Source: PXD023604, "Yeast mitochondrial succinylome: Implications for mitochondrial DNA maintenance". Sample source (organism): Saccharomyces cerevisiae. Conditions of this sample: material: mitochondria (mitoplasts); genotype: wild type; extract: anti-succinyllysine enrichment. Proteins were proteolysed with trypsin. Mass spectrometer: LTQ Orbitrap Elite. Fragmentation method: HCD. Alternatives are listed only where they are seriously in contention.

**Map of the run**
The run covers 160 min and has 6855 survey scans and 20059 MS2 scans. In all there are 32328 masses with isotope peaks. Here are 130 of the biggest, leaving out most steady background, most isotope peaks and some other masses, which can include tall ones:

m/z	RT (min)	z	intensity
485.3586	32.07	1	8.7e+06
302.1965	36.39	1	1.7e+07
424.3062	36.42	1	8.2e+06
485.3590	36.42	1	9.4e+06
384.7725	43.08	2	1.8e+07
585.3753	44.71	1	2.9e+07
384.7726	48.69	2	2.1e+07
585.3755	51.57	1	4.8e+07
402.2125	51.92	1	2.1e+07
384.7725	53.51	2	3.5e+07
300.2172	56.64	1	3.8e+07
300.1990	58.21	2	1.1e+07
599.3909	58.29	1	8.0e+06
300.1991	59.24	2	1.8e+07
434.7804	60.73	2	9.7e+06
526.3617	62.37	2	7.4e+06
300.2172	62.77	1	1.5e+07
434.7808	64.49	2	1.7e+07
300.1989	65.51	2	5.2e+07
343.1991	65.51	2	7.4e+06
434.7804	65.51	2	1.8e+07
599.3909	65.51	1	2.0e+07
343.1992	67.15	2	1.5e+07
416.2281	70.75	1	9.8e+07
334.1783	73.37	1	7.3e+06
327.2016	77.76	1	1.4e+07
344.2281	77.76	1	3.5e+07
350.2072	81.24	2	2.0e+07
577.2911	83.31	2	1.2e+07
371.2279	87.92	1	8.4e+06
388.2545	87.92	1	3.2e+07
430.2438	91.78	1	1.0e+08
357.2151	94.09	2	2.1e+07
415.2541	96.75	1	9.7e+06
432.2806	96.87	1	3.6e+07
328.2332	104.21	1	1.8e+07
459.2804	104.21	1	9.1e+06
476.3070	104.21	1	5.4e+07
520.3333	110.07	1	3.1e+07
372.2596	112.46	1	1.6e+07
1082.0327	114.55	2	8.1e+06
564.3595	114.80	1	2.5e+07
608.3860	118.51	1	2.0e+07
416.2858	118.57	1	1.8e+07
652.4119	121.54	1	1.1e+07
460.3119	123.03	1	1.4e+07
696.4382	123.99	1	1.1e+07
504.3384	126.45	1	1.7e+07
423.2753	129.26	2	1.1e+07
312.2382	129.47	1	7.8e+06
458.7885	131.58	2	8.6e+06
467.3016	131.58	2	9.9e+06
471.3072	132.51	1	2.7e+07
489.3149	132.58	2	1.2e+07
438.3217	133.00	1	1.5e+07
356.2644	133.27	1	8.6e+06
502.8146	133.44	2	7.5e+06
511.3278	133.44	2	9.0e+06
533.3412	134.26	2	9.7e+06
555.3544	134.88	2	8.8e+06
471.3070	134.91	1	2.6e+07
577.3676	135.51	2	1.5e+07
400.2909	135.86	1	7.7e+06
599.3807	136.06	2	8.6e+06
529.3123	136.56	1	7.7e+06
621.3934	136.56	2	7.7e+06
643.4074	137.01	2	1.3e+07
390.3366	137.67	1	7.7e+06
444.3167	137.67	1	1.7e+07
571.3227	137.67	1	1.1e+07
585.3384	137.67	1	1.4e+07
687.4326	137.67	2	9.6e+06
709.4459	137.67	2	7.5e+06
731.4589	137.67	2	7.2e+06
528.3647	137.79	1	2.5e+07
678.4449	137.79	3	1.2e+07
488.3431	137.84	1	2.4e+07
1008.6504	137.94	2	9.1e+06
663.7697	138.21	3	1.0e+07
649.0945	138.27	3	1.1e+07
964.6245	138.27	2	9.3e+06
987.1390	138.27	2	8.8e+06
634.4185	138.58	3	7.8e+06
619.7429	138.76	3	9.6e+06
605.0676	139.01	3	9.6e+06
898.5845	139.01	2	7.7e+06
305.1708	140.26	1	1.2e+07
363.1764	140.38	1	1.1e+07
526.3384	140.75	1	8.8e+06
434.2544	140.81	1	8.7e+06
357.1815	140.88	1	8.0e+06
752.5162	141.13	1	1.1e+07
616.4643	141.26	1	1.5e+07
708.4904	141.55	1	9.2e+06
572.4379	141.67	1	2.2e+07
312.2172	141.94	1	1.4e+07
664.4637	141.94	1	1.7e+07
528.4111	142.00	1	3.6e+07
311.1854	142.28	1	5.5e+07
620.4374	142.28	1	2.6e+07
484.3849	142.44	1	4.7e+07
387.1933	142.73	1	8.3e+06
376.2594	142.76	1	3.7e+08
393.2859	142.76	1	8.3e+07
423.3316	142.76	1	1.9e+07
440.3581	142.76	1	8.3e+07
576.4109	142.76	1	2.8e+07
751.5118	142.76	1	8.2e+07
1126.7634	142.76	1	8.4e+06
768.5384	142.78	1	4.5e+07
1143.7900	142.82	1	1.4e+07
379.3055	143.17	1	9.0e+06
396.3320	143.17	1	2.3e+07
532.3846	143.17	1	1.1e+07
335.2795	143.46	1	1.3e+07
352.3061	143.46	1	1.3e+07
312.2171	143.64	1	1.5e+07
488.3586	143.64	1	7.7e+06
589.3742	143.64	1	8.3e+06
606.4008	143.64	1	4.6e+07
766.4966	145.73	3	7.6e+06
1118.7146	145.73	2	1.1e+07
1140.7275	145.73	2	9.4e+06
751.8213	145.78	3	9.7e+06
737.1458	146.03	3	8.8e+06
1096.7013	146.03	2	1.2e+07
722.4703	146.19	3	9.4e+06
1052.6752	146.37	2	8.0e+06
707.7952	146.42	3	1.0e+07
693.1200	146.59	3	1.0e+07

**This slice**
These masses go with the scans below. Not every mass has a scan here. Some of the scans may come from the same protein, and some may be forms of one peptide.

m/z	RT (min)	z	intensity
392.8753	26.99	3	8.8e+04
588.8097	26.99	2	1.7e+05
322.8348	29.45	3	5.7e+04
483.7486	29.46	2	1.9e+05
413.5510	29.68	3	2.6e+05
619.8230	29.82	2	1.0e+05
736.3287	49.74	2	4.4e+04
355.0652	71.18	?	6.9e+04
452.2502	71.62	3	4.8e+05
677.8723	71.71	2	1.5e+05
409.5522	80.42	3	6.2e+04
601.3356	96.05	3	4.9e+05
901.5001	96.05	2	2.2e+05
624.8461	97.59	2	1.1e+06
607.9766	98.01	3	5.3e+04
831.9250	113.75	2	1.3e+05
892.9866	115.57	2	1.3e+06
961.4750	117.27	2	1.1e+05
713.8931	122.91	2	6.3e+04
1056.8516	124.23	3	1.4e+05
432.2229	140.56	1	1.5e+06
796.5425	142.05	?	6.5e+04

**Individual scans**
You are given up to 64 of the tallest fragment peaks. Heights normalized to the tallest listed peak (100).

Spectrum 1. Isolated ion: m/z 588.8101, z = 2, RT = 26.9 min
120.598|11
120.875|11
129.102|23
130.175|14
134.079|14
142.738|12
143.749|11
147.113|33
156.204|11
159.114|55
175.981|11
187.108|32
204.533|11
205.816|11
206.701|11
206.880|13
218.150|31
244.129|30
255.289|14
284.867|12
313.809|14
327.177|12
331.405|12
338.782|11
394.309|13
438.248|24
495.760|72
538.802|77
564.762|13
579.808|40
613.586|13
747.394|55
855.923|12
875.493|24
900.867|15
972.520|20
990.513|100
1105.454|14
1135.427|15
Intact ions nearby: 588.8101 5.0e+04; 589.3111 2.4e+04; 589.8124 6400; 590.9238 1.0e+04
Candidate peptides: {"SVDKTEK(succ)AAK": 0.95}
Source protein: Elongation factor 1-alpha (TEF1, P02994)
Explained peaks:
- 129.10: y1-H2O
- 147.11: y1
- 159.11: a2
- 187.11: b2
- 218.15: y2
- 244.13: int DK
- 438.25: y7^2+
- 495.76: y8^2+
- 579.81: prec-H2O^2+
- 747.39: y6
- 875.49: y7
- 990.51: y8

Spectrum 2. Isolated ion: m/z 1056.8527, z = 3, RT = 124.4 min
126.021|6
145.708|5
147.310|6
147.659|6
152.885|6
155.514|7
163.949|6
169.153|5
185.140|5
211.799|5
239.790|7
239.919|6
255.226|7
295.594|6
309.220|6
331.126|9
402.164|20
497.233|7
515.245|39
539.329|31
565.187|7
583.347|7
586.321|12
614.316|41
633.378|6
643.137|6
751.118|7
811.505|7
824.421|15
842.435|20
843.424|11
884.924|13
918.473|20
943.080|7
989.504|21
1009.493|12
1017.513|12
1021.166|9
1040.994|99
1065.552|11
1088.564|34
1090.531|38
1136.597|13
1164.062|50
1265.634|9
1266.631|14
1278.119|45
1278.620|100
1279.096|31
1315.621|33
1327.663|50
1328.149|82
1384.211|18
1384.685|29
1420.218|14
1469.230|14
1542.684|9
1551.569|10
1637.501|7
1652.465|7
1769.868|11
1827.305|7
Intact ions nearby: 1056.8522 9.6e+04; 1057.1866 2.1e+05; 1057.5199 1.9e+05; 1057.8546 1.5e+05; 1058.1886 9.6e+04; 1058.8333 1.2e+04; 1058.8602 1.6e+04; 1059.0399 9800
Candidate peptides: {"SGDAALVK(succ)FVPSKPM(ox)C(cam)VEAFSEYPPLGR": 0.90}
Source protein: Elongation factor 1-alpha (TEF1, P02994)
Explained peaks:
- 331.13: b4
- 402.16: b5
- 497.23: b6-H2O
- 515.25: b6
- 539.33: y5
- 586.32: a7
- 614.32: b7
- 824.42: b8-H2O
- 842.44: b8
- 918.47: y8
- 989.50: b9
- 1040.99: y18^2+
- 1065.55: y9
- 1088.56: b10
- 1090.53: y19^2+
- 1164.06: y20^2+
- 1265.63: y11
- 1266.63: y11 13C
- 1278.12: y21^2+
- 1278.62: y21^2+ 13C
- 1315.62: b23^2+
- 1327.66: y22^2+
- 1384.21: y23^2+
- 1469.23: b26^2+

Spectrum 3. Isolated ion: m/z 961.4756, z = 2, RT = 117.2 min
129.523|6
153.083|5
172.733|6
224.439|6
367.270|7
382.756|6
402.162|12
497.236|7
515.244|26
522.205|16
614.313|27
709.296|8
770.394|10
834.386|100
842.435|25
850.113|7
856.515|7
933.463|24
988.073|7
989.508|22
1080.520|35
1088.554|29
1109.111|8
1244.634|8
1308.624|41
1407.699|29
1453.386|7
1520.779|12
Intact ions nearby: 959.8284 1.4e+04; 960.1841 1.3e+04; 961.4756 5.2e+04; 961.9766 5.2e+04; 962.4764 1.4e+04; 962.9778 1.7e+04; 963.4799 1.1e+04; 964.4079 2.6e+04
Candidate peptides: {"SGDAALVK(succ)FVPSKPM(ox)C(cam)V": 0.40}
Source protein: Elongation factor 1-alpha (TEF1, P02994), if the peptide is right
Explained peaks:
- 402.16: b5
- 497.24: b6-H2O
- 515.24: b6
- 522.21: y4
- 614.31: b7
- 834.39: y7
- 842.44: b8
- 933.46: y8
- 989.51: b9
- 1080.52: y9
- 1088.55: b10
- 1244.63: y10-CH4SO
- 1308.62: y10
- 1407.70: y11
- 1520.78: y12

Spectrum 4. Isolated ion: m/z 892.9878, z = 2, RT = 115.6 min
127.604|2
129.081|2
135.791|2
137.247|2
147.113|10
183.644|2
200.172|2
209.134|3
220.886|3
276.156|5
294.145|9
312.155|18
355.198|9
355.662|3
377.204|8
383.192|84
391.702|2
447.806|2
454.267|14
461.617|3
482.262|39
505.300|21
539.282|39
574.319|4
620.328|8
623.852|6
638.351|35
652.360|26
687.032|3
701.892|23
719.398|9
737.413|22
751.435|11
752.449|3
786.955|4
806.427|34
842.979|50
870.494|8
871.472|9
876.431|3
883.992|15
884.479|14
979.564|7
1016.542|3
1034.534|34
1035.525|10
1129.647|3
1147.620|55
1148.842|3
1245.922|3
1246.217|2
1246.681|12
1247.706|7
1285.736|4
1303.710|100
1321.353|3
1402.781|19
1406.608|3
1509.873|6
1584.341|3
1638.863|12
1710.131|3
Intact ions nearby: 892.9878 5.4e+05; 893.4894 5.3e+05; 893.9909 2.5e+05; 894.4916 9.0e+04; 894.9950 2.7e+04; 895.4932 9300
Candidate peptides: {"(pyro)-QTVAVGVIK(succ)SVDKTEK": 0.99}
Source protein: Elongation factor 1-alpha (TEF1, P02994)
Explained peaks:
- 147.11: y1
- 276.16: y2
- 294.15: b3-H2O
- 312.16: b3
- 355.20: a4
- 377.20: y3
- 383.19: b4
- 454.27: a5
- 482.26: b5
- 505.30: y4
- 539.28: b6
- 574.32: y9^2+
- 620.33: y5
- 623.85: y10^2+
- 638.35: b7
- 652.36: y11^2+
- 701.89: y12^2+
- 719.40: y6
- 737.41: y13^2+
- 751.44: b8
- 786.96: y14^2+
- 806.43: y7
- 883.99: prec-H2O^2+
- 884.48: prec-NH3^2+
- 1034.53: y8
- 1147.62: y9
- 1246.68: y10
- 1303.71: y11
- 1402.78: y12
- 1638.86: b15

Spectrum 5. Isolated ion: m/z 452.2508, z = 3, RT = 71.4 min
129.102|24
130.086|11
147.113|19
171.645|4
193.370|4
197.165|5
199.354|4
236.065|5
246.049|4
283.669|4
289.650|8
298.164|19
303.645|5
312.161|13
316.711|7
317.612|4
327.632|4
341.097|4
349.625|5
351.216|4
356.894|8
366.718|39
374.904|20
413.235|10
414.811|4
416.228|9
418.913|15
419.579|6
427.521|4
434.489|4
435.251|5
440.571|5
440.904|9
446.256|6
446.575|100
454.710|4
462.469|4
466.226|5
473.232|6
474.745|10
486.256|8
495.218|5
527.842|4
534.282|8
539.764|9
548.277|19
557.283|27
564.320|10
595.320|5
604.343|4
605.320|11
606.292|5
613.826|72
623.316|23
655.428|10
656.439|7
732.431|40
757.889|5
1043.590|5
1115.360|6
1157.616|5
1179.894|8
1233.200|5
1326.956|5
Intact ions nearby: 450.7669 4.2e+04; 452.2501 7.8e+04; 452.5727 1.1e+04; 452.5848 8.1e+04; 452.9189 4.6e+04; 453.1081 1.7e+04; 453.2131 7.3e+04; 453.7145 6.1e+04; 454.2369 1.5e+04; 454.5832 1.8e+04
Candidate peptides: {"KLEDHPK(succ)FLK": 0.99}
Source protein: Elongation factor 1-alpha (TEF1, P02994)
Explained peaks:
- 129.10: y1-H2O
- 130.09: y1-NH3
- 147.11: y1
- 303.65: b5-NH3^2+
- 312.16: b5^2+
- 366.72: y5^2+
- 435.25: y6^2+
- 446.58: prec-NH3^3+
- 466.23: b7-NH3^2+
- 474.75: b7^2+
- 486.26: b4
- 495.22: int LEDH
- 539.76: b8-NH3^2+
- 548.28: b8^2+
- 557.28: y8^2+
- 595.32: a5
- 606.29: b5-NH3
- 613.83: y9^2+
- 623.32: b5
- 732.43: y5

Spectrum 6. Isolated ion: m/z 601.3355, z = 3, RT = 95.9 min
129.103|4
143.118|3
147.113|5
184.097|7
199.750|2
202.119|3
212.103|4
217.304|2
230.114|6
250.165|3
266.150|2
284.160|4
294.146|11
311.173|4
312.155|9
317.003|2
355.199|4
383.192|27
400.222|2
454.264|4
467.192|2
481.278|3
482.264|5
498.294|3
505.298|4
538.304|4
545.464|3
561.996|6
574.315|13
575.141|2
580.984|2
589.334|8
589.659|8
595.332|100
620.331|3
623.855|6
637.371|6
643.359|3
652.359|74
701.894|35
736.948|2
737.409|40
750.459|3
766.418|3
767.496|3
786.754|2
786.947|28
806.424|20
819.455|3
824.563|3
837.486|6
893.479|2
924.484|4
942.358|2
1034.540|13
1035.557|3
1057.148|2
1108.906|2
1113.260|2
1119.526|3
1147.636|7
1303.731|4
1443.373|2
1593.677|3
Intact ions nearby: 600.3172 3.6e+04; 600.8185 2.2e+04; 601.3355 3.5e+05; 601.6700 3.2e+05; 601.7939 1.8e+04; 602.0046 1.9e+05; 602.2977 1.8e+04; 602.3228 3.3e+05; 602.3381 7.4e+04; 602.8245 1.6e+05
Relative to scan 4, this peptide measures about 17.02 Da heavier. Recurring here: that scan's y9, y9^2+, y10^2+, y11, y11^2+, y12^2+, y13^2+ and y14^2+. Shifted by that mass: that scan's b4 to 400.22.
Candidate peptides: {"QTVAVGVIK(succ)SVDKTEK": 0.99}
Source protein: Elongation factor 1-alpha (TEF1, P02994)
Explained peaks:
- 129.10: y1-H2O
- 147.11: y1
- 202.12: a2
- 212.10: b2-H2O
- 230.11: b2
- 311.17: b3-H2O
- 312.16: b3-NH3
- 383.19: b4-NH3
- 400.22: b4
- 481.28: b5-H2O
- 482.26: b5-NH3
- 498.29: int GVIK(succ)
- 505.30: y4
- 538.30: b6-H2O
- 574.32: y9^2+
- 595.33: prec-H2O^3+
- 620.33: y5
- 623.86: y10^2+
- 637.37: b7-H2O
- 643.36: y11-H2O^2+
- 652.36: y11^2+
- 701.89: y12^2+
- 737.41: y13^2+
- 750.46: b8-H2O
- 786.95: y14^2+
- 806.42: y7
- 819.46: b15-H2O^2+
- 837.49: y15^2+
- 1034.54: y8
- 1147.64: y9
- 1303.73: y11

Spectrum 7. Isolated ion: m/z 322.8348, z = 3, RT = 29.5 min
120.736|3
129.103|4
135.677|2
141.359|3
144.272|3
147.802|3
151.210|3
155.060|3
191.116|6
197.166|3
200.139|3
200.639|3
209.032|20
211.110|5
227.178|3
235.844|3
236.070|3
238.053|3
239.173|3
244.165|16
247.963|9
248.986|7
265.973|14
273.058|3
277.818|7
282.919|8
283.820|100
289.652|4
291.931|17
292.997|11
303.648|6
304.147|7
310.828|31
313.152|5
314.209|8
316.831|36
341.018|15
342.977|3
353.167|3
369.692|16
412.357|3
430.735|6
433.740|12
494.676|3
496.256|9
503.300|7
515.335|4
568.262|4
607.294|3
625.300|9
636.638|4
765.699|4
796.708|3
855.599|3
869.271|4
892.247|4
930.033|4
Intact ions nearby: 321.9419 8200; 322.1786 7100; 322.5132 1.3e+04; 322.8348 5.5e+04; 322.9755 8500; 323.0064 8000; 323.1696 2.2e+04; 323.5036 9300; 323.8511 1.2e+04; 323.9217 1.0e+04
Candidate peptides: {"K(succ)LEDHPK": 0.99}
Source protein: Elongation factor 1-alpha (TEF1, P02994)
Explained peaks:
- 129.10: y1-H2O
- 191.12: y3^2+
- 244.17: y2
- 304.15: y5-H2O^2+
- 313.15: y5^2+
- 314.21: a2
- 316.83: prec-H2O^3+
- 353.17: b5-H2O^2+
- 369.69: y6^2+
- 496.26: y4
- 568.26: b4-H2O
- 607.29: y5-H2O
- 625.30: y5

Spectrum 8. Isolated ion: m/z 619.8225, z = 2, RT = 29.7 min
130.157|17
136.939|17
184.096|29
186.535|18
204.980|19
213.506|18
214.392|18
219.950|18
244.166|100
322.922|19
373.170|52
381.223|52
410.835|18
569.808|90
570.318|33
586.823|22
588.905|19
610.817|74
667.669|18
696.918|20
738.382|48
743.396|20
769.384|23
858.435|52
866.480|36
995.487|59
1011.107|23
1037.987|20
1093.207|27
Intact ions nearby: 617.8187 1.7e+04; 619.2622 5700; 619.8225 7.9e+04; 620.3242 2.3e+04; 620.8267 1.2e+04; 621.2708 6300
Candidate peptides: {"SGK(succ)KLEDHPK": 0.99}
Source protein: Elongation factor 1-alpha (TEF1, P02994)
Explained peaks:
- 244.17: y2
- 373.17: b3
- 381.22: y3
- 610.82: prec-H2O^2+
- 738.38: y6
- 743.40: b6
- 858.44: b7
- 866.48: y7
- 995.49: b8

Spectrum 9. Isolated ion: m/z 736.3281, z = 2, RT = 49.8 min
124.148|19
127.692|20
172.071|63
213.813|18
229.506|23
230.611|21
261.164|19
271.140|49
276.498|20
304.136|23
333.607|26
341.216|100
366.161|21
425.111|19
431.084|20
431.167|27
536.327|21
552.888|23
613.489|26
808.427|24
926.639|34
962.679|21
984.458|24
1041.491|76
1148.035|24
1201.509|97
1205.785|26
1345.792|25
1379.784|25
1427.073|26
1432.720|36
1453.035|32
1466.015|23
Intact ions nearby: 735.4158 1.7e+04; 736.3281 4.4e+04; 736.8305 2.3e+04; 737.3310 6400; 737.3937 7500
Candidate peptides: {"GNVC(cam)GDAK(succ)NDPPK": 0.90}
Source protein: Elongation factor 1-alpha (TEF1, P02994)
Explained peaks:
- 172.07: b2
- 271.14: b3
- 341.22: y3
- 431.17: b4
- 984.46: y8
- 1201.51: y10

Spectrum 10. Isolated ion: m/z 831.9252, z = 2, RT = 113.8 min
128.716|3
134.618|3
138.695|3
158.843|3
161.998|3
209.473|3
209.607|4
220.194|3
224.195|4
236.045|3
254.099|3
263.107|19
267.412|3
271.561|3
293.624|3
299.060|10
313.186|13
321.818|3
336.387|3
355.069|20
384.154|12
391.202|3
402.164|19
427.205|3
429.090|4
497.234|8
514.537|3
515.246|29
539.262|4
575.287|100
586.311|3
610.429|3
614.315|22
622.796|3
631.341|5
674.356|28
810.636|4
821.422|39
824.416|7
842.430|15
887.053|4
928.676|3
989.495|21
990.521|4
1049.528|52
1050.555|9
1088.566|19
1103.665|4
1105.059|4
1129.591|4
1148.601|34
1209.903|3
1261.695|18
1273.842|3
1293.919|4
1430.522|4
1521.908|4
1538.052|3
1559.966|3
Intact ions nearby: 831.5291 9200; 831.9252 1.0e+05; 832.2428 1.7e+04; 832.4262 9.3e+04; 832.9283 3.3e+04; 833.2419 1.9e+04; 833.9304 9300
Against scan 2, this peptide measures about 1505.70 Da lighter. Recurring here: scan 2's b5, b6, b7, b8, b9 and b10.
Candidate peptides: {"SGDAALVK(succ)FVPSKPM(ox)": 0.90}
Source protein: Elongation factor 1-alpha (TEF1, P02994)
Explained peaks:
- 263.11: y2
- 313.19: int PSK
- 384.15: b5-H2O
- 391.20: y3
- 402.16: b5
- 497.23: b6-H2O
- 515.25: b6
- 575.29: y5
- 614.32: b7
- 631.34: y10^2+
- 674.36: y6
- 821.42: y7
- 824.42: b8-H2O
- 842.43: b8
- 989.50: b9
- 1049.53: y8
- 1088.57: b10
- 1148.60: y9
- 1261.70: y10

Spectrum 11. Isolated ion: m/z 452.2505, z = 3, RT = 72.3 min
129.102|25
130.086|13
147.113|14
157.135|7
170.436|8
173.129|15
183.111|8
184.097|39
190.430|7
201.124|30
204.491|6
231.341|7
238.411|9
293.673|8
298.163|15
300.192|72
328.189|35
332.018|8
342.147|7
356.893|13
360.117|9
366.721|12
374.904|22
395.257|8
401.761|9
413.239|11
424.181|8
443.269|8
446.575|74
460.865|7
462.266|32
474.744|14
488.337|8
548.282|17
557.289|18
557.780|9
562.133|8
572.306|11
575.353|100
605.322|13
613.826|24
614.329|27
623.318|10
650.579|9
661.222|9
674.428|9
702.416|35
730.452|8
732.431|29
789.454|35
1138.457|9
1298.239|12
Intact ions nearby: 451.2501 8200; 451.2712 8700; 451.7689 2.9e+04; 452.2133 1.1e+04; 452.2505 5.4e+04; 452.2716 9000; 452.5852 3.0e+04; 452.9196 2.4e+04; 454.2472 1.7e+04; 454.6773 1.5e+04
The same precursor as scan 5. Shared peaks include scan 5's b5, b7^2+, b8^2+, y1, y5, y5^2+, y8^2+ and y9^2+.
Candidate peptides: {"KLEDHPK(succ)FLK": 0.99}
Source protein: Elongation factor 1-alpha (TEF1, P02994)
Explained peaks:
- 129.10: y1-H2O
- 130.09: y1-NH3
- 147.11: y1
- 366.72: y5^2+
- 446.58: prec-NH3^3+
- 474.74: b7^2+
- 548.28: b8^2+
- 557.29: y8^2+
- 605.32: y9-NH3^2+
- 613.83: y9^2+
- 614.33: y9^2+ 13C
- 623.32: b5
- 732.43: y5

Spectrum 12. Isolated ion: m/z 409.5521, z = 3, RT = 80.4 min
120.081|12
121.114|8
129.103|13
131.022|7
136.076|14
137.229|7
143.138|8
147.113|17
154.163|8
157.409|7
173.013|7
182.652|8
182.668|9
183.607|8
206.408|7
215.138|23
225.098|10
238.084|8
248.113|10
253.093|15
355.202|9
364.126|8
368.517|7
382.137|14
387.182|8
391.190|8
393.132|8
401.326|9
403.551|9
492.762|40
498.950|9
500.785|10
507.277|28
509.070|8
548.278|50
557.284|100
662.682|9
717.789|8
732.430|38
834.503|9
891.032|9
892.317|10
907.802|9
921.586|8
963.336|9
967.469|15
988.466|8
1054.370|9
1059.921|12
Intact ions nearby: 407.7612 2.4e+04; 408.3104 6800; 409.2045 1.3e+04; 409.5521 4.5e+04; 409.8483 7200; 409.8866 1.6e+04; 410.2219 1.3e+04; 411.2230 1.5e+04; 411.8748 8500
Against scan 11, this peptide measures about 128.10 Da lighter. The peaks in common include that scan's y1, y5 and y8^2+.
Candidate peptides: {"LEDHPK(succ)FLK": 0.80}
Source protein: Elongation factor 1-alpha (TEF1, P02994), if the peptide is right
Explained peaks:
- 120.08: imm(F)
- 129.10: y1-H2O
- 147.11: y1
- 215.14: a2
- 225.10: int DH-CO
- 248.11: b4^2+
- 253.09: int DH
- 364.13: int EDH-H2O
- 382.14: int EDH
- 403.55: prec-H2O^3+
- 492.76: y7^2+
- 548.28: y8-H2O^2+
- 557.28: y8^2+
- 732.43: y5

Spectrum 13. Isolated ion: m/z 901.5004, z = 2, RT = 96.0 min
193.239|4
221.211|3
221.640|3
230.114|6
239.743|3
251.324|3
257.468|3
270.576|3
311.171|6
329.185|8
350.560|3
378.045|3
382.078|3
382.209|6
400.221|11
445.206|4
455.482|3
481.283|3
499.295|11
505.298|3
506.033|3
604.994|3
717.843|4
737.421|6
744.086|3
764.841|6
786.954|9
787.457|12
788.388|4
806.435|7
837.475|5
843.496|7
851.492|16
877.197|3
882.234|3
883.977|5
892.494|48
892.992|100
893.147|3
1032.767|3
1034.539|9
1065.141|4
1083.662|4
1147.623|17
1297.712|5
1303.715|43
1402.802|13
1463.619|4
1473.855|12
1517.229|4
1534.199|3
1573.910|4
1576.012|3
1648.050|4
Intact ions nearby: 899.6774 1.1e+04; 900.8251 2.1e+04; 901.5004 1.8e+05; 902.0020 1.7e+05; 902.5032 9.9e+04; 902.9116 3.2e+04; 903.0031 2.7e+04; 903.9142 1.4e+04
The same neutral mass as scan 6, at another charge and at about the same time. Shared peaks include that scan's y4, y7, y8, y9, y11, y13^2+, y14^2+ and y15^2+.
Candidate peptides: {"QTVAVGVIK(succ)SVDKTEK": 0.99}
Source protein: Elongation factor 1-alpha (TEF1, P02994)
Explained peaks:
- 230.11: b2
- 311.17: b3-H2O
- 329.19: b3
- 382.21: b4-H2O
- 400.22: b4
- 481.28: b5-H2O
- 499.30: b5
- 505.30: y4
- 737.42: y13^2+
- 786.95: y14^2+
- 787.46: y14^2+ 13C
- 806.44: y7
- 837.48: y15^2+
- 892.49: prec-H2O^2+
- 892.99: prec-NH3^2+
- 1034.54: y8
- 1147.62: y9
- 1297.71: b12
- 1303.72: y11
- 1402.80: y12
- 1473.86: y13

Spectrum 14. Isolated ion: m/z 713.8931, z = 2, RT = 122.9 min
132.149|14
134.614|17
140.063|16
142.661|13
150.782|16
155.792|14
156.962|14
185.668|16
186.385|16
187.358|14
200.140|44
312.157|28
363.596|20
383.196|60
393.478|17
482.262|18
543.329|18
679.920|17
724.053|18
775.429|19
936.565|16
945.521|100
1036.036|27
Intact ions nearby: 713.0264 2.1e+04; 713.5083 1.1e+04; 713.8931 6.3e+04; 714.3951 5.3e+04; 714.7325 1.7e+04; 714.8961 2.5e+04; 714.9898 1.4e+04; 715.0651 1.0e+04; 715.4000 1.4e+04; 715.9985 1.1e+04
Relative to scan 4, the neutral mass is about 358.19 Da lighter. Recurring here: scan 4's b3, b4 and b5. Moved by the same mass: that scan's y11 to 945.52 (y8 here).
Candidate peptides: {"(pyro)-QTVAVGVIK(succ)SVDK": 0.65, "(pyro)-QTVAVGVIKSVDK(succ)": 0.20}
Source protein: Elongation factor 1-alpha (TEF1, P02994)
Explained peaks (first sequence):
- 312.16: b3
- 383.20: b4
- 482.26: b5
- 945.52: y8

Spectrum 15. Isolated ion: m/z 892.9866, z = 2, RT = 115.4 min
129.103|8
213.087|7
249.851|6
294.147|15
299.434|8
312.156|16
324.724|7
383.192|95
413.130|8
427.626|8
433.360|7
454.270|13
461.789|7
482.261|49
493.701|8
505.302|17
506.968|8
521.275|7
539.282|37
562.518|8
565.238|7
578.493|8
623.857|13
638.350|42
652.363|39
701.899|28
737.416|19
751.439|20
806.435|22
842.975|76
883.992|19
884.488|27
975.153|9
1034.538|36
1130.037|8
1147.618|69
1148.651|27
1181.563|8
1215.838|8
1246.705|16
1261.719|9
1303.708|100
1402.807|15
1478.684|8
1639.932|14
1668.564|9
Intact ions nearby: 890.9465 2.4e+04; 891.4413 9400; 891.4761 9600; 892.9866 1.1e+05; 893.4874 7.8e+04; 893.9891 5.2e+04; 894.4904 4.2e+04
Same precursor as scan 4 and at about the same time. The peaks in common include scan 4's y9, y10, y10^2+, y11, y11^2+, y12, y12^2+ and y13^2+.
Candidate peptides: {"(pyro)-QTVAVGVIK(succ)SVDKTEK": 0.99}
Source protein: Elongation factor 1-alpha (TEF1, P02994)
Explained peaks:
- 129.10: y1-H2O
- 213.09: b2
- 294.15: b3-H2O
- 312.16: b3
- 383.19: b4
- 454.27: a5
- 482.26: b5
- 505.30: y4
- 521.28: b6-H2O
- 539.28: b6
- 623.86: y10^2+
- 638.35: b7
- 652.36: y11^2+
- 701.90: y12^2+
- 737.42: y13^2+
- 751.44: b8
- 806.44: y7
- 883.99: prec-H2O^2+
- 884.49: prec-NH3^2+
- 1034.54: y8
- 1147.62: y9
- 1246.71: y10
- 1303.71: y11
- 1402.81: y12

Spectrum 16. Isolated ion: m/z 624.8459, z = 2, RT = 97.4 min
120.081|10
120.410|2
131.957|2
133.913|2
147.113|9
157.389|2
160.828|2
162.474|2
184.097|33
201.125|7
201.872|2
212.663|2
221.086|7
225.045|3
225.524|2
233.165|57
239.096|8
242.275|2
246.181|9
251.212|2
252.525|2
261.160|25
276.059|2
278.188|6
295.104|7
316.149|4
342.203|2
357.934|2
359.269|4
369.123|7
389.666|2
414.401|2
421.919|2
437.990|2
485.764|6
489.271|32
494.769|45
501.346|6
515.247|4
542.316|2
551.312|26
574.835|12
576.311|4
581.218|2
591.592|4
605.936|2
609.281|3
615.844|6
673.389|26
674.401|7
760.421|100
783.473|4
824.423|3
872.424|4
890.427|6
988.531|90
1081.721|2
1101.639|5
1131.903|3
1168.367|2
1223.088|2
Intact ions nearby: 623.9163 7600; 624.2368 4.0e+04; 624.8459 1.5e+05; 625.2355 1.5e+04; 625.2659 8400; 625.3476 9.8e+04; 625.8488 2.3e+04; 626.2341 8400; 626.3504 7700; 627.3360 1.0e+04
Candidate peptides: {"FLK(succ)SGDAALVK": 0.99}
Source protein: Elongation factor 1-alpha (TEF1, P02994)
Explained peaks:
- 120.08: imm(F)
- 147.11: y1
- 233.17: a2
- 246.18: y2
- 261.16: b2
- 316.15: int K(succ)S
- 342.20: int LK(succ)
- 359.27: y3
- 485.76: y9-H2O^2+
- 489.27: b3
- 494.77: y9^2+
- 551.31: y10^2+
- 615.84: prec-H2O^2+
- 673.39: y7
- 760.42: y8
- 872.42: b8-H2O
- 890.43: b8
- 988.53: y9

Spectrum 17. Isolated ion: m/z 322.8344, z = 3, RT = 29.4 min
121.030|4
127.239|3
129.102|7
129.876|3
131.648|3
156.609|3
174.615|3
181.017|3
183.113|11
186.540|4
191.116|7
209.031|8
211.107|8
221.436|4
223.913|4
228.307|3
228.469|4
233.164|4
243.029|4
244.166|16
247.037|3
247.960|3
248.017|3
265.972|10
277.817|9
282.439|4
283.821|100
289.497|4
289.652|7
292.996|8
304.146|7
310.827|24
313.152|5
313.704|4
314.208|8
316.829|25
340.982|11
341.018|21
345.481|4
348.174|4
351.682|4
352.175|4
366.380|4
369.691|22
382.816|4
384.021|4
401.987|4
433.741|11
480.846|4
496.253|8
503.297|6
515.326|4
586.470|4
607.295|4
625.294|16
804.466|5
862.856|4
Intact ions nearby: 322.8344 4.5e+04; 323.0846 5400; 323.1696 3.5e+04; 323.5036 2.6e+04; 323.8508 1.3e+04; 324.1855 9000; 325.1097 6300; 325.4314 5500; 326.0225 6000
The same precursor as scan 7 and at about the same time. The peaks in common include scan 7's y2, y3^2+, y4, y5, y5^2+ and y6^2+.
Candidate peptides: {"K(succ)LEDHPK": 0.99}
Source protein: Elongation factor 1-alpha (TEF1, P02994)
Explained peaks:
- 129.10: y1-H2O
- 191.12: y3^2+
- 244.17: y2
- 304.15: y5-H2O^2+
- 313.15: y5^2+
- 314.21: a2
- 316.83: prec-H2O^3+
- 369.69: y6^2+
- 496.25: y4
- 625.29: y5

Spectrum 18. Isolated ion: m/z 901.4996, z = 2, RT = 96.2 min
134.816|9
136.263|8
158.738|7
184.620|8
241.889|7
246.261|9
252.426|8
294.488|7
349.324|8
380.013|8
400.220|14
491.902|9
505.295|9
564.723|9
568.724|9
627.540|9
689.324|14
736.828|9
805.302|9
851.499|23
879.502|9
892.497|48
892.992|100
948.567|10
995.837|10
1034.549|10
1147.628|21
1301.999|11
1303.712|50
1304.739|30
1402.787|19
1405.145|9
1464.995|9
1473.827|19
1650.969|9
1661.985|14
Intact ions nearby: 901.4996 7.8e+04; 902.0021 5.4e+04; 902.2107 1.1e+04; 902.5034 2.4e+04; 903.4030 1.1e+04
The same neutral mass as scan 6, at another charge and at about the same time. The peaks in common include scan 6's b4, y4, y8, y9 and y11.
Candidate peptides: {"QTVAVGVIK(succ)SVDKTEK": 0.75, "QTVAVGVIKSVDK(succ)TEK": 0.10}
Source protein: Elongation factor 1-alpha (TEF1, P02994)
Explained peaks (first sequence):
- 400.22: b4
- 505.30: y4
- 892.50: prec-H2O^2+
- 892.99: prec-NH3^2+
- 1034.55: y8
- 1147.63: y9
- 1303.71: y11
- 1402.79: y12
- 1473.83: y13

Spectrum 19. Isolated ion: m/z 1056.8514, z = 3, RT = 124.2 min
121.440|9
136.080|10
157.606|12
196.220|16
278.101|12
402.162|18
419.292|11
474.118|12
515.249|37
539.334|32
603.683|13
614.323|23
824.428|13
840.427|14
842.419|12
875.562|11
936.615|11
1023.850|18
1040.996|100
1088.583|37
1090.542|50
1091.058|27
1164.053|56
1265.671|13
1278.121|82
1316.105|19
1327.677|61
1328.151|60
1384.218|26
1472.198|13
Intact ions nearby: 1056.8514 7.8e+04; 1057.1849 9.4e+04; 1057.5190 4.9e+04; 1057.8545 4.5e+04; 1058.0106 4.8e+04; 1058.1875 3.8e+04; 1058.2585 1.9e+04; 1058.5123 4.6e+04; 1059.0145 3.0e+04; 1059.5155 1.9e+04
Same precursor as scan 2 and at about the same time. Recurring here: scan 2's b10, y5, y18^2+, y19^2+, y20^2+, y21^2+, y22^2+ and y23^2+.
Candidate peptides: {"SGDAALVK(succ)FVPSKPM(ox)C(cam)VEAFSEYPPLGR": 0.90}
Source protein: Elongation factor 1-alpha (TEF1, P02994)
Explained peaks:
- 402.16: b5
- 515.25: b6
- 539.33: y5
- 614.32: b7
- 824.43: b8-H2O
- 842.42: b8
- 1041.00: y18^2+
- 1088.58: b10
- 1090.54: y19^2+
- 1164.05: y20^2+
- 1278.12: y21^2+
- 1327.68: y22^2+
- 1384.22: y23^2+

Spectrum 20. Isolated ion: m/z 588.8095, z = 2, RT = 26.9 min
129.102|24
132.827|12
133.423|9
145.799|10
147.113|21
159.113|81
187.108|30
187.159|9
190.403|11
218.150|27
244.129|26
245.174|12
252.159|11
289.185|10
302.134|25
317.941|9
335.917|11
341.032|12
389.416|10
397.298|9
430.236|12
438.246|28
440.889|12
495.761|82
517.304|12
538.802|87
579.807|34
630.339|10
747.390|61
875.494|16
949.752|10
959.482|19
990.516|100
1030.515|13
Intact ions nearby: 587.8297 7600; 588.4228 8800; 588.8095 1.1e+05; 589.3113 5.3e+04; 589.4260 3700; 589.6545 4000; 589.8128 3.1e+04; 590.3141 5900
Same precursor as scan 1 and at about the same time. Shared peaks include scan 1's b2, y1, y2, y6, y7, y7^2+, y8 and y8^2+.
Candidate peptides: {"SVDKTEK(succ)AAK": 0.99}
Source protein: Elongation factor 1-alpha (TEF1, P02994)
Explained peaks:
- 129.10: y1-H2O
- 147.11: y1
- 159.11: a2
- 187.11: b2
- 218.15: y2
- 244.13: int DK
- 289.19: y3
- 302.13: b3
- 430.24: b4
- 438.25: y7^2+
- 495.76: y8^2+
- 517.30: y4
- 579.81: prec-H2O^2+
- 747.39: y6
- 875.49: y7
- 959.48: b8
- 990.52: y8
- 1030.52: b9

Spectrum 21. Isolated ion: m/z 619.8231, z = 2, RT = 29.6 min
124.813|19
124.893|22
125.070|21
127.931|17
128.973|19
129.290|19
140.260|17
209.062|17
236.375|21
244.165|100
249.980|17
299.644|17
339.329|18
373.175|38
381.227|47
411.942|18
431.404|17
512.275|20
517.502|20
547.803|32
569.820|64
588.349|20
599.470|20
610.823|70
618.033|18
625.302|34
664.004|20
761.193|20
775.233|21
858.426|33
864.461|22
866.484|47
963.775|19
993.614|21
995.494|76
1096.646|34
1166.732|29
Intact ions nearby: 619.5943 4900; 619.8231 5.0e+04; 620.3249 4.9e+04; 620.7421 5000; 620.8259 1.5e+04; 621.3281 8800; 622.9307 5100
Same precursor as scan 8 and at about the same time. Shared peaks include scan 8's b3, b7, b8, y2, y3 and y7.
Candidate peptides: {"SGK(succ)KLEDHPK": 0.99}
Source protein: Elongation factor 1-alpha (TEF1, P02994)
Explained peaks:
- 244.17: y2
- 373.18: b3
- 381.23: y3
- 547.80: y8^2+
- 610.82: prec-H2O^2+
- 625.30: y5
- 858.43: b7
- 866.48: y7
- 995.49: b8

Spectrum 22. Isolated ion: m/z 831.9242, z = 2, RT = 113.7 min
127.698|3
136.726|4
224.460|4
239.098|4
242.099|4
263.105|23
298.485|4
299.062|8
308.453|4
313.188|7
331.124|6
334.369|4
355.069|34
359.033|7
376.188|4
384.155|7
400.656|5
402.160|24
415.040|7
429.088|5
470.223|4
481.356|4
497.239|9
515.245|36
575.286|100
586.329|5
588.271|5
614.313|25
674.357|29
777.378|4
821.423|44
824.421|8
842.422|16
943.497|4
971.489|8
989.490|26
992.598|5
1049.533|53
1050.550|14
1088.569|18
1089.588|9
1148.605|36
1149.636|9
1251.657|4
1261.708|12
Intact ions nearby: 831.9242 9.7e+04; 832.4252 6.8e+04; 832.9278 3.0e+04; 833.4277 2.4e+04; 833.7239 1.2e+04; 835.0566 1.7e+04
The same precursor as scan 10 and at about the same time. The peaks in common include scan 10's b9, b10, y2, y5, y6, y7, y8 and y9.
Candidate peptides: {"SGDAALVK(succ)FVPSKPM(ox)": 0.90}
Source protein: Elongation factor 1-alpha (TEF1, P02994)
Explained peaks:
- 263.11: y2
- 313.19: int PSK
- 331.12: b4
- 376.19: int K(succ)F
- 384.16: b5-H2O
- 402.16: b5
- 497.24: b6-H2O
- 515.25: b6
- 575.29: y5
- 614.31: b7
- 674.36: y6
- 821.42: y7
- 824.42: b8-H2O
- 842.42: b8
- 971.49: b9-H2O
- 989.49: b9
- 1049.53: y8
- 1088.57: b10
- 1148.61: y9

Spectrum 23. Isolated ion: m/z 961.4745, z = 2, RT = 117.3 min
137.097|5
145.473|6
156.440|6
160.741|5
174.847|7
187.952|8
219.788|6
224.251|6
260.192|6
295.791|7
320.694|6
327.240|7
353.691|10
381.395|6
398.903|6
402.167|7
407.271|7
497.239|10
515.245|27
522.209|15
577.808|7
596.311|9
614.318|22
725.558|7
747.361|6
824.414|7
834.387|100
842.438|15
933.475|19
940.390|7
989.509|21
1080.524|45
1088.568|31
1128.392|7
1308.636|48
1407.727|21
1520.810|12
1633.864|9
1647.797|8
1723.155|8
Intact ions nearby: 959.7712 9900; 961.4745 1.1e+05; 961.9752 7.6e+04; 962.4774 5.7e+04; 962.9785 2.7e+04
Candidate peptides: {"SGDAALVK(succ)FVPSKPM(ox)C(cam)V": 0.40}
Source protein: Elongation factor 1-alpha (TEF1, P02994), if the peptide is right
Explained peaks:
- 402.17: b5
- 497.24: b6-H2O
- 515.25: b6
- 522.21: y4
- 596.31: b7-H2O
- 614.32: b7
- 824.41: b8-H2O
- 834.39: y7
- 842.44: b8
- 933.48: y8
- 989.51: b9
- 1080.52: y9
- 1088.57: b10
- 1308.64: y10
- 1407.73: y11
- 1520.81: y12

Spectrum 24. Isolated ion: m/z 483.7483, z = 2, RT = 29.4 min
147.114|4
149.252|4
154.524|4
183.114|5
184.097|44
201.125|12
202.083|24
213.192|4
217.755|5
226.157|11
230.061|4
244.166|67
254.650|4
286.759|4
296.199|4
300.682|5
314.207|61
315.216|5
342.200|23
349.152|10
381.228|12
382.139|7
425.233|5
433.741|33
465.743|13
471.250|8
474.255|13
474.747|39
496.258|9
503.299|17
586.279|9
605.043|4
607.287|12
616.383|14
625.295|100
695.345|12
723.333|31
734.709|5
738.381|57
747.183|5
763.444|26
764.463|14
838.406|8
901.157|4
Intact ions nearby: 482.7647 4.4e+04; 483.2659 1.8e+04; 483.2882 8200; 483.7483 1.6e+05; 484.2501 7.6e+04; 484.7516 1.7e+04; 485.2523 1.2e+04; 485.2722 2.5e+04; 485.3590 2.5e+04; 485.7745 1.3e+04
The same neutral mass as scan 7, in a different charge state and at about the same time. Recurring here: that scan's y2, y4 and y5.
Candidate peptides: {"K(succ)LEDHPK": 0.99}
Source protein: Elongation factor 1-alpha (TEF1, P02994)
Explained peaks:
- 147.11: y1
- 201.13: a1
- 226.16: y2-H2O
- 244.17: y2
- 314.21: a2
- 342.20: b2
- 381.23: y3
- 382.14: int EDH
- 471.25: b3
- 474.75: prec-H2O^2+
- 496.26: y4
- 586.28: b4
- 607.29: y5-H2O
- 625.30: y5
- 695.35: a5
- 723.33: b5
- 738.38: y6

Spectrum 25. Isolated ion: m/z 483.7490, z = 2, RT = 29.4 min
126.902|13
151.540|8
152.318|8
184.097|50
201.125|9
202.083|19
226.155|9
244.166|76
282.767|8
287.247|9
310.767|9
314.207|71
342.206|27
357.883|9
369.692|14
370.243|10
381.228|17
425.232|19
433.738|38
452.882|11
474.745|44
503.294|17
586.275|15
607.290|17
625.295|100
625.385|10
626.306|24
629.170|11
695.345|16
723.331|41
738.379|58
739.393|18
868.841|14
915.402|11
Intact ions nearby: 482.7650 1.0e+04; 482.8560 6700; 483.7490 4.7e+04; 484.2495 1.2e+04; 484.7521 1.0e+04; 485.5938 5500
Same neutral mass as scan 7, in a different charge state and at about the same time. Recurring here: scan 7's y2, y5 and y6^2+.
Candidate peptides: {"K(succ)LEDHPK": 0.95}
Source protein: Elongation factor 1-alpha (TEF1, P02994)
Explained peaks:
- 201.13: a1
- 226.16: y2-H2O
- 244.17: y2
- 314.21: a2
- 342.21: b2
- 369.69: y6^2+
- 381.23: y3
- 474.75: prec-H2O^2+
- 586.28: b4
- 607.29: y5-H2O
- 625.30: y5
- 723.33: b5
- 738.38: y6

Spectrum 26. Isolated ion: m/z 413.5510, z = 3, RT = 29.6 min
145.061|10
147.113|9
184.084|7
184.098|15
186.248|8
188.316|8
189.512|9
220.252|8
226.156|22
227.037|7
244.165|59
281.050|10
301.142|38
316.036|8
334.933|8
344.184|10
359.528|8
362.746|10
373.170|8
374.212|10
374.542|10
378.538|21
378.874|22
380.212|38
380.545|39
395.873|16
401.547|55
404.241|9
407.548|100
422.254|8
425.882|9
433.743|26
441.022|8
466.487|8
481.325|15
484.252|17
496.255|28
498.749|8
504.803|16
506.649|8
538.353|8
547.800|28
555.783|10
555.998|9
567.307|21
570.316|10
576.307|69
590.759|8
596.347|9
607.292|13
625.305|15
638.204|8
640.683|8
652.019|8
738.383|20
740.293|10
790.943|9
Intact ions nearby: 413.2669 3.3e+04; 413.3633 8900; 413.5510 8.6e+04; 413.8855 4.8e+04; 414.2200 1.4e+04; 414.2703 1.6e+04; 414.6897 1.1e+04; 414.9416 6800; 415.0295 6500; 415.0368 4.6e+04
The same neutral mass as scan 21, in a different charge state and at about the same time. Shared peaks include that scan's b3, y2, y5 and y8^2+.
Candidate peptides: {"SGK(succ)KLEDHPK": 0.98}
Source protein: Elongation factor 1-alpha (TEF1, P02994)
Explained peaks:
- 145.06: b2
- 147.11: y1
- 226.16: y2-H2O
- 244.17: y2
- 373.17: b3
- 407.55: prec-H2O^3+
- 433.74: y7^2+
- 496.26: y4
- 547.80: y8^2+
- 567.31: y9-H2O^2+
- 576.31: y9^2+
- 596.35: b5-H2O
- 607.29: y5-H2O
- 625.31: y5
- 738.38: y6

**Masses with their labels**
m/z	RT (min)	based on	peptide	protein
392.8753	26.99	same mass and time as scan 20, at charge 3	SVDKTEK(succ)AAK	TEF1
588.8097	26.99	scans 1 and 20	SVDKTEK(succ)AAK	TEF1
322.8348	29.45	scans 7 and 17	K(succ)LEDHPK	TEF1
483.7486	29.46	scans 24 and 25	K(succ)LEDHPK	TEF1
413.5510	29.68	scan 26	SGK(succ)KLEDHPK	TEF1
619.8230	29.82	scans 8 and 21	SGK(succ)KLEDHPK	TEF1
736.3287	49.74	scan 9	GNVC(cam)GDAK(succ)NDPPK	TEF1
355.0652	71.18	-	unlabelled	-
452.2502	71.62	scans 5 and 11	KLEDHPK(succ)FLK	TEF1
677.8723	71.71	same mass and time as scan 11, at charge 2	KLEDHPK(succ)FLK	TEF1
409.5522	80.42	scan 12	LEDHPK(succ)FLK (uncertain)	TEF1, if the peptide is right
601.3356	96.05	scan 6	QTVAVGVIK(succ)SVDKTEK	TEF1
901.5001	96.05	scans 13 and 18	QTVAVGVIK(succ)SVDKTEK	TEF1
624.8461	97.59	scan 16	FLK(succ)SGDAALVK	TEF1
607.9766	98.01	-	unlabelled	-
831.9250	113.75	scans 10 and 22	SGDAALVK(succ)FVPSKPM(ox)	TEF1
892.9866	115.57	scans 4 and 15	(pyro)-QTVAVGVIK(succ)SVDKTEK	TEF1
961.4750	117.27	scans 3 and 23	SGDAALVK(succ)FVPSKPM(ox)C(cam)V (only a guess)	TEF1, if the peptide is right
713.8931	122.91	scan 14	(pyro)-QTVAVGVIK(succ)SVDK (site uncertain)	TEF1
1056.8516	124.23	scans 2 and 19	SGDAALVK(succ)FVPSKPM(ox)C(cam)VEAFSEYPPLGR	TEF1
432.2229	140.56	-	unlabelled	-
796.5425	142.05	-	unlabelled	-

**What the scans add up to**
- Scans 1, 2, 4, 5, 6, 7, 8, 9, 10, 11, 13, 14, 15, 16, 17, 18, 19, 20, 21, 22, 24, 25 and 26: 10 peptides of Elongation factor 1-alpha (TEF1, P02994). These scans cover residues 321-333, 381-421 and 429-447 of its 458 residues. Scans 3, 12 and 23 may belong here too.